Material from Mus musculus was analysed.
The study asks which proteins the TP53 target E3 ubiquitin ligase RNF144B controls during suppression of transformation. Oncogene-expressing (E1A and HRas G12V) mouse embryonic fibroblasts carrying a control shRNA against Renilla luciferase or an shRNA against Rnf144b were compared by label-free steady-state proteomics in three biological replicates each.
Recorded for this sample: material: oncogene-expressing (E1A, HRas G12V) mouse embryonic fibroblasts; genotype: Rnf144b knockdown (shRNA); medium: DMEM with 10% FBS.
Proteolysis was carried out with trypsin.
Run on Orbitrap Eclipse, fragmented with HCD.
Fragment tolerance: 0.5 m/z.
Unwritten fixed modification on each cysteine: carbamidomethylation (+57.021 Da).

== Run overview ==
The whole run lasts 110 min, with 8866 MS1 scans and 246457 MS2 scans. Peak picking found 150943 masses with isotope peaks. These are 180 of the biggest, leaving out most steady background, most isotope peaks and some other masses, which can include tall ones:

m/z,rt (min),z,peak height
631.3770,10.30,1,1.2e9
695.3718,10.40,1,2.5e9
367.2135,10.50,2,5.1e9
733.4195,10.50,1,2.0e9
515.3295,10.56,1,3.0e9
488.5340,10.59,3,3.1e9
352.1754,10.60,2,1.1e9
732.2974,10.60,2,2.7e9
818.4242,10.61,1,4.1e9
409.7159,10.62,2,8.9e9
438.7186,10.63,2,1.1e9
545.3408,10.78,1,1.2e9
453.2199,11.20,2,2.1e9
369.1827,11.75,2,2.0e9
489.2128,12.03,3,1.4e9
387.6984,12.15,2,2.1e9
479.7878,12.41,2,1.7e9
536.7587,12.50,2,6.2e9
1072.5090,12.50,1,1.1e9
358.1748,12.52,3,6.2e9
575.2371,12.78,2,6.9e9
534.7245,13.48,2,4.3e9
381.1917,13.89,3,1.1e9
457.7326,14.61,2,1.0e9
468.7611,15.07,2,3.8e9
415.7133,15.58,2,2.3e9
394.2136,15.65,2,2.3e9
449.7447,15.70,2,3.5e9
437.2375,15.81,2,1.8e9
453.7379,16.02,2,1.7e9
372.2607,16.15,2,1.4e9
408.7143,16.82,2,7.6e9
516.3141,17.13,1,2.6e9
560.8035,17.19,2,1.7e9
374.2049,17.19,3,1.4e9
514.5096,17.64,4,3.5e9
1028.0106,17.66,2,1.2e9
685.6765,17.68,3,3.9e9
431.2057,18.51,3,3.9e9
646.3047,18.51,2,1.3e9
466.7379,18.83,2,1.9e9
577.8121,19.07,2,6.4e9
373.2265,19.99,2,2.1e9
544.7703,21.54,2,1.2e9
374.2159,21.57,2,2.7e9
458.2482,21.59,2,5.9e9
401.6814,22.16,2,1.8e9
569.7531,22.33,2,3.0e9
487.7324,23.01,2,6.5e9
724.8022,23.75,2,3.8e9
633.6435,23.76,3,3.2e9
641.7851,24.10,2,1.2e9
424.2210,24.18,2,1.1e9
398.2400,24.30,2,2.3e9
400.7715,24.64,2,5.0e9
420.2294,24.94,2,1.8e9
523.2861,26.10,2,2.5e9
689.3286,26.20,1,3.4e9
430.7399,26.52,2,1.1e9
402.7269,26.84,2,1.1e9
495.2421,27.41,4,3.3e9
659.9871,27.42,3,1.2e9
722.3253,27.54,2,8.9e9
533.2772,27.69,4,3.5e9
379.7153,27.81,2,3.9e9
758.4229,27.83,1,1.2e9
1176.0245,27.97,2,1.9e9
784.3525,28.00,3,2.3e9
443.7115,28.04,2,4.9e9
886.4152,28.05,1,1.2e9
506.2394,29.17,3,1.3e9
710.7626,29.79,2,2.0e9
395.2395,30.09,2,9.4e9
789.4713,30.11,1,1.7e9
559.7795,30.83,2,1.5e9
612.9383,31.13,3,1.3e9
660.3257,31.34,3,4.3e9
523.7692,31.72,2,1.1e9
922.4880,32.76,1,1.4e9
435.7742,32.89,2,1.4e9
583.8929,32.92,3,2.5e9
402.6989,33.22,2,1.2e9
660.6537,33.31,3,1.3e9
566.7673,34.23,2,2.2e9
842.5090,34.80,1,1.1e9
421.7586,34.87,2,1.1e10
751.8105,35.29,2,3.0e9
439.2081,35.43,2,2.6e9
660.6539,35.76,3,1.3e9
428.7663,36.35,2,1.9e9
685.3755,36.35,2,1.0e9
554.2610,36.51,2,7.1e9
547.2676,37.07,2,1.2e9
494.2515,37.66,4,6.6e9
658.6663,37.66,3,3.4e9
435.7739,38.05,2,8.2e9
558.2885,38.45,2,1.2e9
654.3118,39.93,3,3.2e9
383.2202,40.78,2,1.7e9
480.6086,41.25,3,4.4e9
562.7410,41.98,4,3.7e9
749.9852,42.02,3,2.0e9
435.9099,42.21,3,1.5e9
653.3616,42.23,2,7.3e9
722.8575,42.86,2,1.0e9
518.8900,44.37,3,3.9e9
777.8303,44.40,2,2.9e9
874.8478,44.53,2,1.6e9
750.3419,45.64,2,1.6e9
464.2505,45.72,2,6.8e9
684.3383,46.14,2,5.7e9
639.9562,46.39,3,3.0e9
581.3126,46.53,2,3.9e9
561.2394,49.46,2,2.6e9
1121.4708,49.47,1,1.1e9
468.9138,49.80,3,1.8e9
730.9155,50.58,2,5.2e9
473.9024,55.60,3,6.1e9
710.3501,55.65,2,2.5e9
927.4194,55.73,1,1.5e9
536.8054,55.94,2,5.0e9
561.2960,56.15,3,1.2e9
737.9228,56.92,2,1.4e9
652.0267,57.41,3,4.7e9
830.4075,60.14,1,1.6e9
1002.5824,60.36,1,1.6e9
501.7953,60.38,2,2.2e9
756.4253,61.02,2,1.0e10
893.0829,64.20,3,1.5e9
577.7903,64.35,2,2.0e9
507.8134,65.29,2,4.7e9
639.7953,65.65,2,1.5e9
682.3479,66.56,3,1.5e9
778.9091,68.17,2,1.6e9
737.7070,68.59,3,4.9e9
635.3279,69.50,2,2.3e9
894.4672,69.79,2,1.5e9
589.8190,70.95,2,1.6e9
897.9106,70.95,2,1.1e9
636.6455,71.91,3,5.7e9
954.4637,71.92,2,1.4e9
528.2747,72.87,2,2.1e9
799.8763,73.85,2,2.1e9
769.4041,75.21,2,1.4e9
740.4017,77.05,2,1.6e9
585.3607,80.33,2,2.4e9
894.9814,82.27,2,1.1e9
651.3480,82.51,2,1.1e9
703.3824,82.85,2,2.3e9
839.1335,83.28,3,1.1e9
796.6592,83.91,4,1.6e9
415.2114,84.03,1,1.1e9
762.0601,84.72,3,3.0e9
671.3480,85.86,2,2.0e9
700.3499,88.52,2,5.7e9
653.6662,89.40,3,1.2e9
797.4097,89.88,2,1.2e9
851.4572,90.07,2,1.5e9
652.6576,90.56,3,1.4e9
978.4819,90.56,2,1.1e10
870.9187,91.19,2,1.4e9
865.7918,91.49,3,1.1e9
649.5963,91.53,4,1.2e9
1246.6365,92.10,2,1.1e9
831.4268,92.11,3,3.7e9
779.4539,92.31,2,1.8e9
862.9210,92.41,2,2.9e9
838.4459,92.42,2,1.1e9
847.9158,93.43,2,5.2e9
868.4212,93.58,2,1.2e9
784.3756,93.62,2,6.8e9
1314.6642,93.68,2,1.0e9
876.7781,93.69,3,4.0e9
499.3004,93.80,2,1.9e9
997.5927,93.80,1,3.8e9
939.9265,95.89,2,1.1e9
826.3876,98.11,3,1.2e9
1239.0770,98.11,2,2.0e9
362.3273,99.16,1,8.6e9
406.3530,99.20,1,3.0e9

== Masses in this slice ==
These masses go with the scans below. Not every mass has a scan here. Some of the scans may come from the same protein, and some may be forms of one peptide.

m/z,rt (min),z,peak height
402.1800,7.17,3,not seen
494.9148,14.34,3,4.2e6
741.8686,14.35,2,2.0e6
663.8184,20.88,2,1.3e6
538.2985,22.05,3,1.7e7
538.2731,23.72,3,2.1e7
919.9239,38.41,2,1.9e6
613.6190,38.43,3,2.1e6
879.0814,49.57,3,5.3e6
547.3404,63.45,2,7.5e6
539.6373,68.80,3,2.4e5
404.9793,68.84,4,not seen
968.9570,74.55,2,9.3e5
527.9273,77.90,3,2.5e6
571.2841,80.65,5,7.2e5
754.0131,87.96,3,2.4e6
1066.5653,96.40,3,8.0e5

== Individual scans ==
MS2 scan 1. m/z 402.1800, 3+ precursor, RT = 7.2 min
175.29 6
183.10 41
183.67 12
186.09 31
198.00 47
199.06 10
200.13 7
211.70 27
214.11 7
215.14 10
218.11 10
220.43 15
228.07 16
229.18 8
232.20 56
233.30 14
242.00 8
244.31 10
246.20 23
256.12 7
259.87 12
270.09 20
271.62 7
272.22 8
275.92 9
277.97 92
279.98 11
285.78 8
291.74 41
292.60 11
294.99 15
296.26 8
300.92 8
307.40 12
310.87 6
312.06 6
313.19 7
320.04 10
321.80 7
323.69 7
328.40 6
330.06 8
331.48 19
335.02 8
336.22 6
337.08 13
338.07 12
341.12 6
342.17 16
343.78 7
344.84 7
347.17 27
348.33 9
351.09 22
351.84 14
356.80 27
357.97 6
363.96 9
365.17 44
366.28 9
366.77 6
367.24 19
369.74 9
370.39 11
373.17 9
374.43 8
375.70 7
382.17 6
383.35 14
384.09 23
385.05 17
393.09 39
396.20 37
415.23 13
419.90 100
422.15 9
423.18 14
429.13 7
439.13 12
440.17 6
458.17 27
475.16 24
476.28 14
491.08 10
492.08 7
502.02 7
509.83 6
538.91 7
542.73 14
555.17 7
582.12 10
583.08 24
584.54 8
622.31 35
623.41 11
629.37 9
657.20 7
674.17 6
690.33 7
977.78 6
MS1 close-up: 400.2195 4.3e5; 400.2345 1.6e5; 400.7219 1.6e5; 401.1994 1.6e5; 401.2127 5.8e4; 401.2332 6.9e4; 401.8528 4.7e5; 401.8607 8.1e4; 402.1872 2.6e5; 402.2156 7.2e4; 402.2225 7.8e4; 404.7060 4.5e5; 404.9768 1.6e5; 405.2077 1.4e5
Peaks accounted for: 175.29 = y1, 232.20 = y2, 347.17 = y3, 312.06 = y5 2+, 228.07 = b2, 183.10 = b3 2+, 422.15 = b4, 211.70 = b4 2+, 582.12 = b5, 291.74 = b5 2+, 214.11 = y2-H2O, 215.14 = y2-NH3, 458.17 = y4-H2O, 365.17 = b3 or b6 2+, 396.20 = prec-H2O 3+
ID: RAHGCFQ[Deamidated]DGR (more likely than not)

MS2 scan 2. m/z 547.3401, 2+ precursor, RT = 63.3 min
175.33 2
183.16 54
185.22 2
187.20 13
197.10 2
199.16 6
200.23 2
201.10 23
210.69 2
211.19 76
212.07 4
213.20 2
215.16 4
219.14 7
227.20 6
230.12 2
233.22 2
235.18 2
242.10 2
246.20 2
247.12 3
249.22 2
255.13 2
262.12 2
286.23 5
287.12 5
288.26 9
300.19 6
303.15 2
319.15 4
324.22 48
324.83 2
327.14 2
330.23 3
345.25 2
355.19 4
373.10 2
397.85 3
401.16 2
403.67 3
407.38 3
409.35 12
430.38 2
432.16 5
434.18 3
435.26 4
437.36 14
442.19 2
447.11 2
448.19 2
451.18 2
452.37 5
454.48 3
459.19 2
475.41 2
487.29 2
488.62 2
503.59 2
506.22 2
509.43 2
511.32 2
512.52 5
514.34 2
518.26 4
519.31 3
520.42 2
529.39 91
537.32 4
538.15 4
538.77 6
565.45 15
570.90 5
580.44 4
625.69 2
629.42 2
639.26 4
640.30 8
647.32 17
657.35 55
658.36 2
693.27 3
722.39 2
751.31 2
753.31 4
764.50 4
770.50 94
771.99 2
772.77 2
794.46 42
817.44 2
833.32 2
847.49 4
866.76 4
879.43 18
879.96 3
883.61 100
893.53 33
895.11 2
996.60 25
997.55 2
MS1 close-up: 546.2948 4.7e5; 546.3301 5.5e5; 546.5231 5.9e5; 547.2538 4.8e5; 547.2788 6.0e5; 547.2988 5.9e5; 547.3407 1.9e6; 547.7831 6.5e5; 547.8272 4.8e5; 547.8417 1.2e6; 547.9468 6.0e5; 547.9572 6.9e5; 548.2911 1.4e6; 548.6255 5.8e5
Peaks accounted for: 319.15 = y3, 529.39 = y5, 657.35 = y6, 770.50 = y7, 883.61 = y8, 996.60 = y9, 211.19 = b2, 324.22 = b3, 437.36 = b4, 565.45 = b5, 511.32 = y5-H2O, 640.30 = y6-NH3, 183.16 = a2, 409.35 = a4, 658.36 = y6 iso1, 997.55 = y9 iso1
ID: PLILQPLGSR (almost certain)

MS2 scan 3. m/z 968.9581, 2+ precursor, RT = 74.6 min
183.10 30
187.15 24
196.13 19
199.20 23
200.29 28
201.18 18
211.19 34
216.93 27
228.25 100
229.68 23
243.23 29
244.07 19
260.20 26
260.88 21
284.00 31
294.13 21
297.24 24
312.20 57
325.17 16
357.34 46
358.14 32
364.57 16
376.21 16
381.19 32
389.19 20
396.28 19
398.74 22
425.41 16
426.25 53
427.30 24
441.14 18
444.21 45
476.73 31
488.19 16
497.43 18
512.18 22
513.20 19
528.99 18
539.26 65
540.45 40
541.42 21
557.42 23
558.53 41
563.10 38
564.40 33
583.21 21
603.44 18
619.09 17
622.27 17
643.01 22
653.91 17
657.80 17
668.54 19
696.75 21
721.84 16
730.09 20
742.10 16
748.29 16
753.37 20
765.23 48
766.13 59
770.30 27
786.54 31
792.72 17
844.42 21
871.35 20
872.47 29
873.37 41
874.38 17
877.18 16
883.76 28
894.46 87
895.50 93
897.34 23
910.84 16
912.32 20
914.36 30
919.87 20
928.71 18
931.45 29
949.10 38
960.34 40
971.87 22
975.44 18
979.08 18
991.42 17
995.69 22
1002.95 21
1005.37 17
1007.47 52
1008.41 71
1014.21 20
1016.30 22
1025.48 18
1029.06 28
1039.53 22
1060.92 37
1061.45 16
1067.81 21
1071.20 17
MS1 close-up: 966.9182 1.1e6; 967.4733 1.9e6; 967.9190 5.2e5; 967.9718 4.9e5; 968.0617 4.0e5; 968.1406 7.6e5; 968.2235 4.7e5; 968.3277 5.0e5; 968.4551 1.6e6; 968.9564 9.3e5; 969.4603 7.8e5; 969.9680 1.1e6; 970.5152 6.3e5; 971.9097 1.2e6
Peaks accounted for: 260.20 = y2, 389.19 = y3, 563.10 = y5, 765.23 = y7, 894.46 = y8, 1007.47 = y9, 216.93 = b2, 444.21 = b4, 557.42 = b5, 748.29 = y7-NH3, 199.20 = b2-H2O, 312.20 = b3-H2O, 426.25 = b4-H2O, 539.26 = b5-H2O, 912.32 = b8-NH3, 1025.48 = b9-NH3
ID: ESLNLEDQIESDSSELK via the M+1 peak (almost certain)

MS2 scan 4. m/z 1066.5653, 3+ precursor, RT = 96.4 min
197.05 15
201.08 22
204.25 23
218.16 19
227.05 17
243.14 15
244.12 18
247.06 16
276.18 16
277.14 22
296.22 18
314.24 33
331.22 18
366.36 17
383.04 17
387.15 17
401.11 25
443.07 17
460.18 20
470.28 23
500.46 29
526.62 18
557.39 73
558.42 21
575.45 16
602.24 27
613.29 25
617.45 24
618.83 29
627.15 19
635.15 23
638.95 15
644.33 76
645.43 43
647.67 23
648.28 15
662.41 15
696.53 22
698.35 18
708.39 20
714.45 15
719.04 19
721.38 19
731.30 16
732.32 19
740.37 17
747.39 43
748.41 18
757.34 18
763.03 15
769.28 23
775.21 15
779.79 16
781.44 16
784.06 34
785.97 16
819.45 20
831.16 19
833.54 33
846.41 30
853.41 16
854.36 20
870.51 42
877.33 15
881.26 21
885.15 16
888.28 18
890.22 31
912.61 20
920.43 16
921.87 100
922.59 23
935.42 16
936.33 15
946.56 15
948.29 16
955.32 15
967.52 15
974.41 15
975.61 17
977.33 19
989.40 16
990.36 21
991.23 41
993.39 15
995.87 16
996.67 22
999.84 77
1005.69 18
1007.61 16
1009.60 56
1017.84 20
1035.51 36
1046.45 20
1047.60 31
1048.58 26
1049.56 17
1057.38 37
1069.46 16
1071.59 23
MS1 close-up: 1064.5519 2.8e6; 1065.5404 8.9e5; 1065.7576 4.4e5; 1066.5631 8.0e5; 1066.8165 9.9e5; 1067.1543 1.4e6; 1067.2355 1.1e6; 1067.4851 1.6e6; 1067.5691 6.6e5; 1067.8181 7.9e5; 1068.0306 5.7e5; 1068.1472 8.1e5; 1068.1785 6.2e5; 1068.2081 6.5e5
Peaks accounted for: 218.16 = y2, 331.22 = y3, 460.18 = y4, 557.39 = y5, 644.33 = y6, 757.34 = y7, 870.51 = y8, 999.84 = y9, 247.06 = b2, 996.67 = b9, 784.06 = b15 2+, 833.54 = b16 2+, 890.22 = b17 2+, 946.56 = b18 2+, 558.42 = y5 iso1
ID: VFLPSHSLDAVSPTDVLLCFELLSPELAK (almost certain)

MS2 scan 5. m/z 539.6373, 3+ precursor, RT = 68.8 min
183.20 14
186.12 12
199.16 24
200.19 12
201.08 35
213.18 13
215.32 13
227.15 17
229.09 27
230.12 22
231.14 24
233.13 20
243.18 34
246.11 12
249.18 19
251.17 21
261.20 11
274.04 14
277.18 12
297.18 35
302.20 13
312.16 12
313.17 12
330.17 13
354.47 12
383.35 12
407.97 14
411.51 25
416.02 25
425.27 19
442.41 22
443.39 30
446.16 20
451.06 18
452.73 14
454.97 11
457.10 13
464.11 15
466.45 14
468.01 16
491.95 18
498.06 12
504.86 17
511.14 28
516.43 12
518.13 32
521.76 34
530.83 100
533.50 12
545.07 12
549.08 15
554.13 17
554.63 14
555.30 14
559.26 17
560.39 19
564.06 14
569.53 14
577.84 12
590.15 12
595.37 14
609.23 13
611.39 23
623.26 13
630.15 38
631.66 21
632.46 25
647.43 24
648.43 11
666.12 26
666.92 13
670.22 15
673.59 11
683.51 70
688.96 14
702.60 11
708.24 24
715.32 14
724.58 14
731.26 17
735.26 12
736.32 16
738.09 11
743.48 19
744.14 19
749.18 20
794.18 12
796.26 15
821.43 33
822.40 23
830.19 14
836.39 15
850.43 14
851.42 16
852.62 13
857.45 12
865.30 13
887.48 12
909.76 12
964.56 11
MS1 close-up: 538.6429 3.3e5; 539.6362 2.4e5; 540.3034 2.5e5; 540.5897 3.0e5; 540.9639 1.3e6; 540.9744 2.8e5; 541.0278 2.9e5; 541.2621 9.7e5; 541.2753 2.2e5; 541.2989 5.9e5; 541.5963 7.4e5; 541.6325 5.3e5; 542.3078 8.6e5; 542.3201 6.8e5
Peaks accounted for: 312.16 = y2, 425.27 = y3, 554.13 = y4, 683.51 = y5, 796.26 = y6, 504.86 = y8 2+, 630.15 = y10 2+, 743.48 = y12 2+, 246.11 = b2, 609.23 = b5, 708.24 = b6, 821.43 = b7, 411.51 = b7 2+
ID: MNLHLVLIEELHR (almost certain)

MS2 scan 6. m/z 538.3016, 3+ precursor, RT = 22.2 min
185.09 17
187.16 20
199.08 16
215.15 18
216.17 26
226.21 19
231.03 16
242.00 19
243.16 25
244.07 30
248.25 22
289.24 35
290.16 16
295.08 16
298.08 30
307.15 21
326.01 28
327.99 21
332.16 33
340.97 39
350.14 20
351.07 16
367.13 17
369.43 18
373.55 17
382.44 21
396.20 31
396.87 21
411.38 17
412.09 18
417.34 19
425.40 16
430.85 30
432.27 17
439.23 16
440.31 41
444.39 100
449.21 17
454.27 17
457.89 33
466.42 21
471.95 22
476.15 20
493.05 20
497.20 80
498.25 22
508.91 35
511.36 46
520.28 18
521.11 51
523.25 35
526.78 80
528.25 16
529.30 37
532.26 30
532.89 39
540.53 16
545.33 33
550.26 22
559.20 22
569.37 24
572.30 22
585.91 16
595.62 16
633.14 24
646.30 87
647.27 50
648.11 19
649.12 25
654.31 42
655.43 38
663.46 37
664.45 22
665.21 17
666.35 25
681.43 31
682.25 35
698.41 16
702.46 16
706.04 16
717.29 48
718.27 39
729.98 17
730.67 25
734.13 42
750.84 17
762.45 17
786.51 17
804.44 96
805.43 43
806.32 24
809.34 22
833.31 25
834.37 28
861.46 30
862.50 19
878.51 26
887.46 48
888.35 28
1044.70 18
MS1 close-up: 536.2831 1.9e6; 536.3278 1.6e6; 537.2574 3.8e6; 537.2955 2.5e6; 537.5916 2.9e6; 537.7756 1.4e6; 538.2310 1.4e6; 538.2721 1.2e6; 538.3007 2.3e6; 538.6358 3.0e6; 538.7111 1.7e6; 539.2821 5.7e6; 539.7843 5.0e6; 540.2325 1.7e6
Peaks accounted for: 248.25 = y2, 444.39 = y4, 545.33 = y5, 646.30 = y6, 717.29 = y7, 804.44 = y8, 226.21 = b2, 396.20 = b4, 497.20 = b5, 681.43 = b7, 809.34 = b8, 734.13 = b15 2+, 528.25 = y5-NH3, 498.25 = b5 iso1, 805.43 = y8 iso1
ID: KPGLTPSQSATTPVTK (almost certain)

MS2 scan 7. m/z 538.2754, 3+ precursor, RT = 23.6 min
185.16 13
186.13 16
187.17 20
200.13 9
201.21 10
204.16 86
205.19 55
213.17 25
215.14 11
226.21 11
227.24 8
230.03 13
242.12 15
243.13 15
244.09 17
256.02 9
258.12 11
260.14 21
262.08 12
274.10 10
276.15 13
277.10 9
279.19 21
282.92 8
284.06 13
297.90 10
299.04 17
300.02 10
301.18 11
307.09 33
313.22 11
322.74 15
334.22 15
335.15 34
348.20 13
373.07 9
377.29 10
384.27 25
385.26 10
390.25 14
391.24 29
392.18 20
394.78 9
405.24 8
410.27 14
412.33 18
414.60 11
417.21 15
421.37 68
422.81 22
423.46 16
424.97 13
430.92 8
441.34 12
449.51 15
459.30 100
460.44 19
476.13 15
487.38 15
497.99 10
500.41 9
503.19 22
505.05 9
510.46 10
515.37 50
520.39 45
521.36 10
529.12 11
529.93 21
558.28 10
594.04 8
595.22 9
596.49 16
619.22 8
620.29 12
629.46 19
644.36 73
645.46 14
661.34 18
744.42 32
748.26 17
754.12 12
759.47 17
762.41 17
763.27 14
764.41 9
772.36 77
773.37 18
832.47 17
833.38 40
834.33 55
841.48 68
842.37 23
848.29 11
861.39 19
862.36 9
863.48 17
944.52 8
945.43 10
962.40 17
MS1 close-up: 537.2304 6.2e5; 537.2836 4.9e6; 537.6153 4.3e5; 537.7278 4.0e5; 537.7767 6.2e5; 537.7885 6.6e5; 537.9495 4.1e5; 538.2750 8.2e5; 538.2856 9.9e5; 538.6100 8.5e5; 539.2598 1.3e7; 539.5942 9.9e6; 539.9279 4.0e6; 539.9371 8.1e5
Peaks accounted for: 459.30 = y4, 558.28 = y5, 629.46 = y6, 744.42 = y7, 841.48 = y8, 421.37 = y8 2+, 384.27 = b3, 515.37 = b4, 644.36 = b5, 322.74 = b5 2+, 772.36 = b6, 385.26 = b3 iso1, 460.44 = y4 iso1, 645.46 = b5 iso1, 773.37 = b6 iso1, 842.37 = y8 iso1
ID: RVQMEQPDAVPSQK (almost certain)

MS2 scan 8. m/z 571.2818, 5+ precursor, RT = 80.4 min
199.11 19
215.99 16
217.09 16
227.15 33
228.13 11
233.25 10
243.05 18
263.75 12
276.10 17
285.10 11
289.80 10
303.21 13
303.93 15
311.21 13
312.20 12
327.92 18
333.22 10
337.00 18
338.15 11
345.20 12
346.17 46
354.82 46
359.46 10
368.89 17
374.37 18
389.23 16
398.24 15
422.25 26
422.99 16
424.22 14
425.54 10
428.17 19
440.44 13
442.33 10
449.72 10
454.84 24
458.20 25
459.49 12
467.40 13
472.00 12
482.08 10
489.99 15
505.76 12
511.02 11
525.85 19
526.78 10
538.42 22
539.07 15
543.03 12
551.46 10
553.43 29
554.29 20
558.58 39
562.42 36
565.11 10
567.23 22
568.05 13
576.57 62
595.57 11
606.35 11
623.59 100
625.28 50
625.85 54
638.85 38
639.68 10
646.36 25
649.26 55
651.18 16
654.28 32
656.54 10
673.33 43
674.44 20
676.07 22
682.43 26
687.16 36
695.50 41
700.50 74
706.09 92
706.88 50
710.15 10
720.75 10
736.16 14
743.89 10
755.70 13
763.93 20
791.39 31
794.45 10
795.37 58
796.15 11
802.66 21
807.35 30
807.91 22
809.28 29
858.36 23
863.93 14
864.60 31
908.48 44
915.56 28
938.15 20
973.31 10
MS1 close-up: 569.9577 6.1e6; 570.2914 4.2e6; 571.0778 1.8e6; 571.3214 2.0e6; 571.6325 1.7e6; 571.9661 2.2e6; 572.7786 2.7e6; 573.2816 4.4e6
Peaks accounted for: nothing assigned
ID: no confident match

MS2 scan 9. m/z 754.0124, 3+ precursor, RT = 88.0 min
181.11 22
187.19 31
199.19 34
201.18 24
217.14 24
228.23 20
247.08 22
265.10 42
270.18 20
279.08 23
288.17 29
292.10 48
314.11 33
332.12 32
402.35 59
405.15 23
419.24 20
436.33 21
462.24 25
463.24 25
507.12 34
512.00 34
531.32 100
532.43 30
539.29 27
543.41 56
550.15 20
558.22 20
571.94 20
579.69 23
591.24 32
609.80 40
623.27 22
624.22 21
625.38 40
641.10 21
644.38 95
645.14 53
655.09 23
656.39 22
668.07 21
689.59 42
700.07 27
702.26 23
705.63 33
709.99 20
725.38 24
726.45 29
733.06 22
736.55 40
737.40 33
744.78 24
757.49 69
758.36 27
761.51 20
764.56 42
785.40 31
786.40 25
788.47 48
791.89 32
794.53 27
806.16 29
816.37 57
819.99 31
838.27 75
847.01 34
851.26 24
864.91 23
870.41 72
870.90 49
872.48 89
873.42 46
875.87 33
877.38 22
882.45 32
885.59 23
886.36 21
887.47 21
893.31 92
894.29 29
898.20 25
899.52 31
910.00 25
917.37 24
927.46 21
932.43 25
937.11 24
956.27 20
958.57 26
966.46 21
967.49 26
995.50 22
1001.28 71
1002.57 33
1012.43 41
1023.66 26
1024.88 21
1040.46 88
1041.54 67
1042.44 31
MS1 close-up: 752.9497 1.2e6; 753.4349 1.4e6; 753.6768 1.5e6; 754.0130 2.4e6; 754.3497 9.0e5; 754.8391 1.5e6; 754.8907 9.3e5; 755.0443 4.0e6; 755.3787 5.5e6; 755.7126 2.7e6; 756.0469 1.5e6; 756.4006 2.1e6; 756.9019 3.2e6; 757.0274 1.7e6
Peaks accounted for: 288.17 = y2, 402.35 = y3, 531.32 = y4, 644.38 = y5, 757.49 = y6, 872.48 = y7, 187.19 = b2, 893.31 = b7, 1040.46 = b8, 864.91 = b14 2+, 270.18 = y2-H2O, 532.43 = y4 iso1, 758.36 = y6 iso1, 873.42 = y7 iso1, 894.29 = b7 iso1, 1041.54 = b8 iso1
ID: ADREYEEFMSEDLLENIR via the M+1 peak (almost certain)

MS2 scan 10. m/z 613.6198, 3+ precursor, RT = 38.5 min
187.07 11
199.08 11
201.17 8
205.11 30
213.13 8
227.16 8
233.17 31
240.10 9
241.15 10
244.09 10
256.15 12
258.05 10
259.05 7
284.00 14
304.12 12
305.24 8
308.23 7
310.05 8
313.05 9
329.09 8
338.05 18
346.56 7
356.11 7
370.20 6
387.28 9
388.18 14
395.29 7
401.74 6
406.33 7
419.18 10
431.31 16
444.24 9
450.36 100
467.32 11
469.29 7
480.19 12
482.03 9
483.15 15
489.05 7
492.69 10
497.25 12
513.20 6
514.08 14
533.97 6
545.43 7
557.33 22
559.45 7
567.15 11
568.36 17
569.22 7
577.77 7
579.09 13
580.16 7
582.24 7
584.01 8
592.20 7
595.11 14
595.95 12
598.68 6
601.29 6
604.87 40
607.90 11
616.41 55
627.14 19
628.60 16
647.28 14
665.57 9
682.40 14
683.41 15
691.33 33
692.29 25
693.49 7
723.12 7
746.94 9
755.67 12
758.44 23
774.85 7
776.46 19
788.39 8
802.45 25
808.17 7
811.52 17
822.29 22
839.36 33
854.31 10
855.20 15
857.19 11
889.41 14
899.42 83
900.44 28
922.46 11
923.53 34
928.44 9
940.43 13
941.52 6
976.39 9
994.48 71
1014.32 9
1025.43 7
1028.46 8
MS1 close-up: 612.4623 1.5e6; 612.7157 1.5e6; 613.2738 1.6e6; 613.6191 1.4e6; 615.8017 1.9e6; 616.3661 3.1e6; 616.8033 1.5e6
Peaks accounted for: 431.31 = y3, 559.45 = y4, 616.41 = y5, 802.45 = y6, 401.74 = y6 2+, 899.42 = y7, 450.36 = y7 2+, 1028.46 = y8, 497.25 = b5, 568.36 = b6, 682.40 = b8, 811.52 = b9, 406.33 = b9 2+, 940.43 = b10, 241.15 = b2-NH3, 922.46 = b10-H2O, 469.29 = a5, 569.22 = b6 iso1, 900.44 = y7 iso1, 941.52 = b10 iso1
ID: QEAPAAGGEEPWGQQQR (almost certain)

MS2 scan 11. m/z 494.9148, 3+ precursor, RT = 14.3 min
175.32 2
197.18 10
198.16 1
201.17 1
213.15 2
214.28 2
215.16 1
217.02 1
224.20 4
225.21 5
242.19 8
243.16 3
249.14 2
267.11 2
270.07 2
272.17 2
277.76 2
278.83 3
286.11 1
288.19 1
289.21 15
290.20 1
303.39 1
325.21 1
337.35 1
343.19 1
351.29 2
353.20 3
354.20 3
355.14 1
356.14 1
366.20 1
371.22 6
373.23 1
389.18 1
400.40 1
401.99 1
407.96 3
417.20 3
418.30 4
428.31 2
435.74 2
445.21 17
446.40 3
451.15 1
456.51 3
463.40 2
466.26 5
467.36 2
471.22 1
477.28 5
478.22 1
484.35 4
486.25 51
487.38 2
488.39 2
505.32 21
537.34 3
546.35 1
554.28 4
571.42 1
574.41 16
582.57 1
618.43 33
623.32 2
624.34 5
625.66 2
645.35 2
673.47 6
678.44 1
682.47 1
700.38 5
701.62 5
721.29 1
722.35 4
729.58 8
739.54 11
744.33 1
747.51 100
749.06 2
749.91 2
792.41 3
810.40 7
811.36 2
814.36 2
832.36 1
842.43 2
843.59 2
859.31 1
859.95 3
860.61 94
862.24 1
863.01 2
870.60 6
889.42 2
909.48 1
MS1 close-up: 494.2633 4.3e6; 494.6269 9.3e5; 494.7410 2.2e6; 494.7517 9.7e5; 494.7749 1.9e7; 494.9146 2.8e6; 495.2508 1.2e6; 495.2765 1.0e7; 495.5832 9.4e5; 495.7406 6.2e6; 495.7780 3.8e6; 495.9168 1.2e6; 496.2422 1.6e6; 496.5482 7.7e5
Peaks accounted for: 175.32 = y1, 466.26 = y3, 537.34 = y4, 624.34 = y5, 739.54 = y6, 810.40 = y7, 574.41 = b5, 673.47 = b6, 722.35 = y6-NH3, 792.41 = y7-H2O, 467.36 = y3 iso1, 811.36 = y7 iso1
ID: RSTTQVADSAYQR (highly likely)

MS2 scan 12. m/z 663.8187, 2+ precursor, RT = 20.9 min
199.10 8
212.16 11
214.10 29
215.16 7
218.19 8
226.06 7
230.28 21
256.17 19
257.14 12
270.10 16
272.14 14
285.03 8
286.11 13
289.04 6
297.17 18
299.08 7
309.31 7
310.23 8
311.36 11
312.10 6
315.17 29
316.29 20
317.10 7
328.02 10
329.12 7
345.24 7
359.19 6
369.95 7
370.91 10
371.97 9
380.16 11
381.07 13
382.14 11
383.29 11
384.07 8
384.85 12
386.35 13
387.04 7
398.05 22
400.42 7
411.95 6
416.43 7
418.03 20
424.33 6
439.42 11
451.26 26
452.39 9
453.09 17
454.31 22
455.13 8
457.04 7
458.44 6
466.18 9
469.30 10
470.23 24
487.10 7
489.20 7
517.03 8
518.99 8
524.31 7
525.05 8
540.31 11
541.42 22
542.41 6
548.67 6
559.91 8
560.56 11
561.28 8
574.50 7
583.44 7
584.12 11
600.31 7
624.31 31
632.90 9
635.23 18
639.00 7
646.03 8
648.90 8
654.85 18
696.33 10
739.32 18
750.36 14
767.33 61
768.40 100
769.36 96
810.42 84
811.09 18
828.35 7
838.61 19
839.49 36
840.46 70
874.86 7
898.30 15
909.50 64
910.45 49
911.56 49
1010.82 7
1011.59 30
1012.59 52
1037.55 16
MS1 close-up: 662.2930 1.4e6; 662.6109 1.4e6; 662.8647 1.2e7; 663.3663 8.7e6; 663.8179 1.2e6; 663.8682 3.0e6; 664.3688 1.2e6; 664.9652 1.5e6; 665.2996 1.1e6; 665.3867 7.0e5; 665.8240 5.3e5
Relative to scan 11, the neutral mass is about 156.10 Da lighter. Shared peaks include that scan's y3, y5, y6 and y7. Moved by the same mass: that scan's b5 to 418.03 (b4 here).
Peaks accounted for: 466.18 = y3, 624.31 = y5, 739.32 = y6, 810.42 = y7, 909.50 = y8, 1037.55 = y9, 418.03 = b4, 272.14 = b3-H2O, 489.20 = a5, 654.85 = prec-H2O 2+
ID: STTQVADSAYQR (highly likely)

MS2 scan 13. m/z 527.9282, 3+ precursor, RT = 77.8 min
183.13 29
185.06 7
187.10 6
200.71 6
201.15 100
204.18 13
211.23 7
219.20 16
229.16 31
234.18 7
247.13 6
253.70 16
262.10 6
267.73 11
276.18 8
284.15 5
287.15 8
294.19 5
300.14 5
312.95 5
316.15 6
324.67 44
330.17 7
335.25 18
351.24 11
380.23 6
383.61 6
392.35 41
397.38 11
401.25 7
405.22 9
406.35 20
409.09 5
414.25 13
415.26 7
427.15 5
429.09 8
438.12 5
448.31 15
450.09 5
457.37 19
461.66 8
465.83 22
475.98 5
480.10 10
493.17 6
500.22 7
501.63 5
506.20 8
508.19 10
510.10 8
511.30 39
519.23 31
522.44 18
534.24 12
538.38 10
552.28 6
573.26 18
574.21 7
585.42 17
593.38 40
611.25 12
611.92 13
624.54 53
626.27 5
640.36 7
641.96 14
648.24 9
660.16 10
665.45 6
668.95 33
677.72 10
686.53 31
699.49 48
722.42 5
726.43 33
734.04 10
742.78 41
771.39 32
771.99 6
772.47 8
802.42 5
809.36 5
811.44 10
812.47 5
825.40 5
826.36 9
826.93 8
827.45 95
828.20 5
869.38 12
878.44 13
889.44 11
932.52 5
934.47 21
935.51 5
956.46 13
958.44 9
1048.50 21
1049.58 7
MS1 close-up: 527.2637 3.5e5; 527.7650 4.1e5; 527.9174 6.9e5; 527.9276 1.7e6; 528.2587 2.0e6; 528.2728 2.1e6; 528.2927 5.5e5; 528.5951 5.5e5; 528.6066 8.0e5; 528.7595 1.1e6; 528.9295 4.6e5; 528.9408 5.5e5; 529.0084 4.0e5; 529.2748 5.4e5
Peaks accounted for: 294.19 = y2, 351.24 = y3, 511.30 = y4, 771.39 = y6, 934.47 = y7, 1048.50 = y8, 593.38 = y9 2+, 686.53 = y10 2+, 742.78 = y11 2+, 211.23 = b2, 534.24 = b4, 267.73 = b4 2+, 648.24 = b5, 324.67 = b5 2+, 811.44 = b6, 406.35 = b6 2+, 958.44 = b7, 276.18 = y2-H2O, 183.13 = a2, 397.38 = b6-H2O 2+ or b3, 812.47 = b6 iso1, 935.51 = y7 iso1, 1049.58 = y8 iso1
ID: PLWHNYFLCGFK (almost certain)

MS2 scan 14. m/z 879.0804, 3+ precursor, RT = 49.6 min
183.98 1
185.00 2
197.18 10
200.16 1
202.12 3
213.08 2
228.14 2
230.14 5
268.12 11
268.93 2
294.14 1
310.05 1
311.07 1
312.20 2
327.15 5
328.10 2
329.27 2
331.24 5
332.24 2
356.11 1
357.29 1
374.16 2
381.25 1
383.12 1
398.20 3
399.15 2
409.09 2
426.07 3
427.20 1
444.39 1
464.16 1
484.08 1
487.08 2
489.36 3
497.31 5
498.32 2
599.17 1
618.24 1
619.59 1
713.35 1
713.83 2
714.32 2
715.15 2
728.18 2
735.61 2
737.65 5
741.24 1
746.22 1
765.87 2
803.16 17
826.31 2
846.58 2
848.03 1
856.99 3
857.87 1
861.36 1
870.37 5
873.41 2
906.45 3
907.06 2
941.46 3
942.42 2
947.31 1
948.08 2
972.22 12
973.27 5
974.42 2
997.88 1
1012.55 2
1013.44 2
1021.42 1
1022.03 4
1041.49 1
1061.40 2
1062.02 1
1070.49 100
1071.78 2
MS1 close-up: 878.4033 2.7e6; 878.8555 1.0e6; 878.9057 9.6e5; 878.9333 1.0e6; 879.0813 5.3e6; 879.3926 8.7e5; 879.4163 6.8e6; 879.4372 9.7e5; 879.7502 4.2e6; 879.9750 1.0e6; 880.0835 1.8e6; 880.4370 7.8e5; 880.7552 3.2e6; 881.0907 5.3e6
Peaks accounted for: 489.36 = y4, 856.99 = y14 2+, 972.22 = y16 2+, 1070.49 = y18 2+, 803.16 = y21 3+, 230.14 = b2, 327.15 = b3, 426.07 = b4, 497.31 = b5, 202.12 = a2, 498.32 = b5 iso1
ID: NDPVAPVMVQDRDPEPEQEDQVK (almost certain)

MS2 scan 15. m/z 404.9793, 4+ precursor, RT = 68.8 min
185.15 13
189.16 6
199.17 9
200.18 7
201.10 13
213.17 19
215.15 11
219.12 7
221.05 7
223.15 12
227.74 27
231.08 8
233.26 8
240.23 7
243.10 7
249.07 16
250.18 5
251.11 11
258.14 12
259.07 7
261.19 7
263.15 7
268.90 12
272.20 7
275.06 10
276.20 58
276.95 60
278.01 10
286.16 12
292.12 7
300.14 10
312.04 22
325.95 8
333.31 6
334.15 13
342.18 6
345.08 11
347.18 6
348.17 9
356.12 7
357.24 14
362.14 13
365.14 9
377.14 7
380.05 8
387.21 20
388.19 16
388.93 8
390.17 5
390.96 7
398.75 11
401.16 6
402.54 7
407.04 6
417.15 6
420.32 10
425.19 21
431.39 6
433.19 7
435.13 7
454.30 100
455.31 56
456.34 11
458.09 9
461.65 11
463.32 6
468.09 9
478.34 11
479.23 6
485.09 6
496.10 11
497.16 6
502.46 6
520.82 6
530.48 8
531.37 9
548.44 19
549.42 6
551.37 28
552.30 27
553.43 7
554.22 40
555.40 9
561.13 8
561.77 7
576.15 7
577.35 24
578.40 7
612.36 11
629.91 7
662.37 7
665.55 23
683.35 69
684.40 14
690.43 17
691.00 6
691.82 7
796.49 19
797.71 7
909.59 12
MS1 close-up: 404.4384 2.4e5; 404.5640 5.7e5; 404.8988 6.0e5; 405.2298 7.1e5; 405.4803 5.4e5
The same neutral mass as scan 5, in a different charge state and at about the same time. The peaks in common include that scan's y2, y3, y4, y5, y6 and y10 2+.
Peaks accounted for: 312.04 = y2, 425.19 = y3, 554.22 = y4, 683.35 = y5, 796.49 = y6, 398.75 = y6 2+, 909.59 = y7, 629.91 = y10 2+, 468.09 = b8 2+ or a4, 496.10 = b4 or y12 3+, 555.40 = y4 iso1, 684.40 = y5 iso1
ID: MNLHLVLIEELHR (almost certain)

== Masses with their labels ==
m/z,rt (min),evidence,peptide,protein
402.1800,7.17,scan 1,RAHGCFQ[Deamidated]DGR (uncertain),"Irf2bpl, if the peptide is right"
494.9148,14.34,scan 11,RSTTQVADSAYQR,Exoc4
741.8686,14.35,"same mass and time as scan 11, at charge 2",RSTTQVADSAYQR,Exoc4
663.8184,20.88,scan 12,STTQVADSAYQR,Exoc4
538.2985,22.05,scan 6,KPGLTPSQSATTPVTK,Cttnbp2nl
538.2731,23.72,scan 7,RVQMEQPDAVPSQK,Ttc21b
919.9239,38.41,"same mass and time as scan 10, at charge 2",QEAPAAGGEEPWGQQQR,Hexim1
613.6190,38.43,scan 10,QEAPAAGGEEPWGQQQR,Hexim1
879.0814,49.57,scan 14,NDPVAPVMVQDRDPEPEQEDQVK,Usp19
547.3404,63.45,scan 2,PLILQPLGSR,Cd2ap
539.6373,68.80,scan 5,MNLHLVLIEELHR,Exoc4
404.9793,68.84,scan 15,MNLHLVLIEELHR,Exoc4
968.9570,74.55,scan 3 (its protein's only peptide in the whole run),ESLNLEDQIESDSSELK via the M+1 peak,Nuf2 (rests on one peptide)
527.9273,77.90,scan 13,PLWHNYFLCGFK,Galk2
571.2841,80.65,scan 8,unknown,-
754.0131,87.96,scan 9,ADREYEEFMSEDLLENIR via the M+1 peak,Ndc80
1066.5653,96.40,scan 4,VFLPSHSLDAVSPTDVLLCFELLSPELAK,Usp19

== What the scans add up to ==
- Scans 4 and 14: 2 peptides of Ubiquitin carboxyl-terminal hydrolase 19 (Usp19, Q3UJD6). These scans cover residues 278-300 and 783-811 of its 1360 residues.
- Scans 5, 11, 12 and 15: 3 peptides of Exocyst complex component 4 (Exoc4, O35382). These scans cover residues 186-198 and 314-326 of its 975 residues.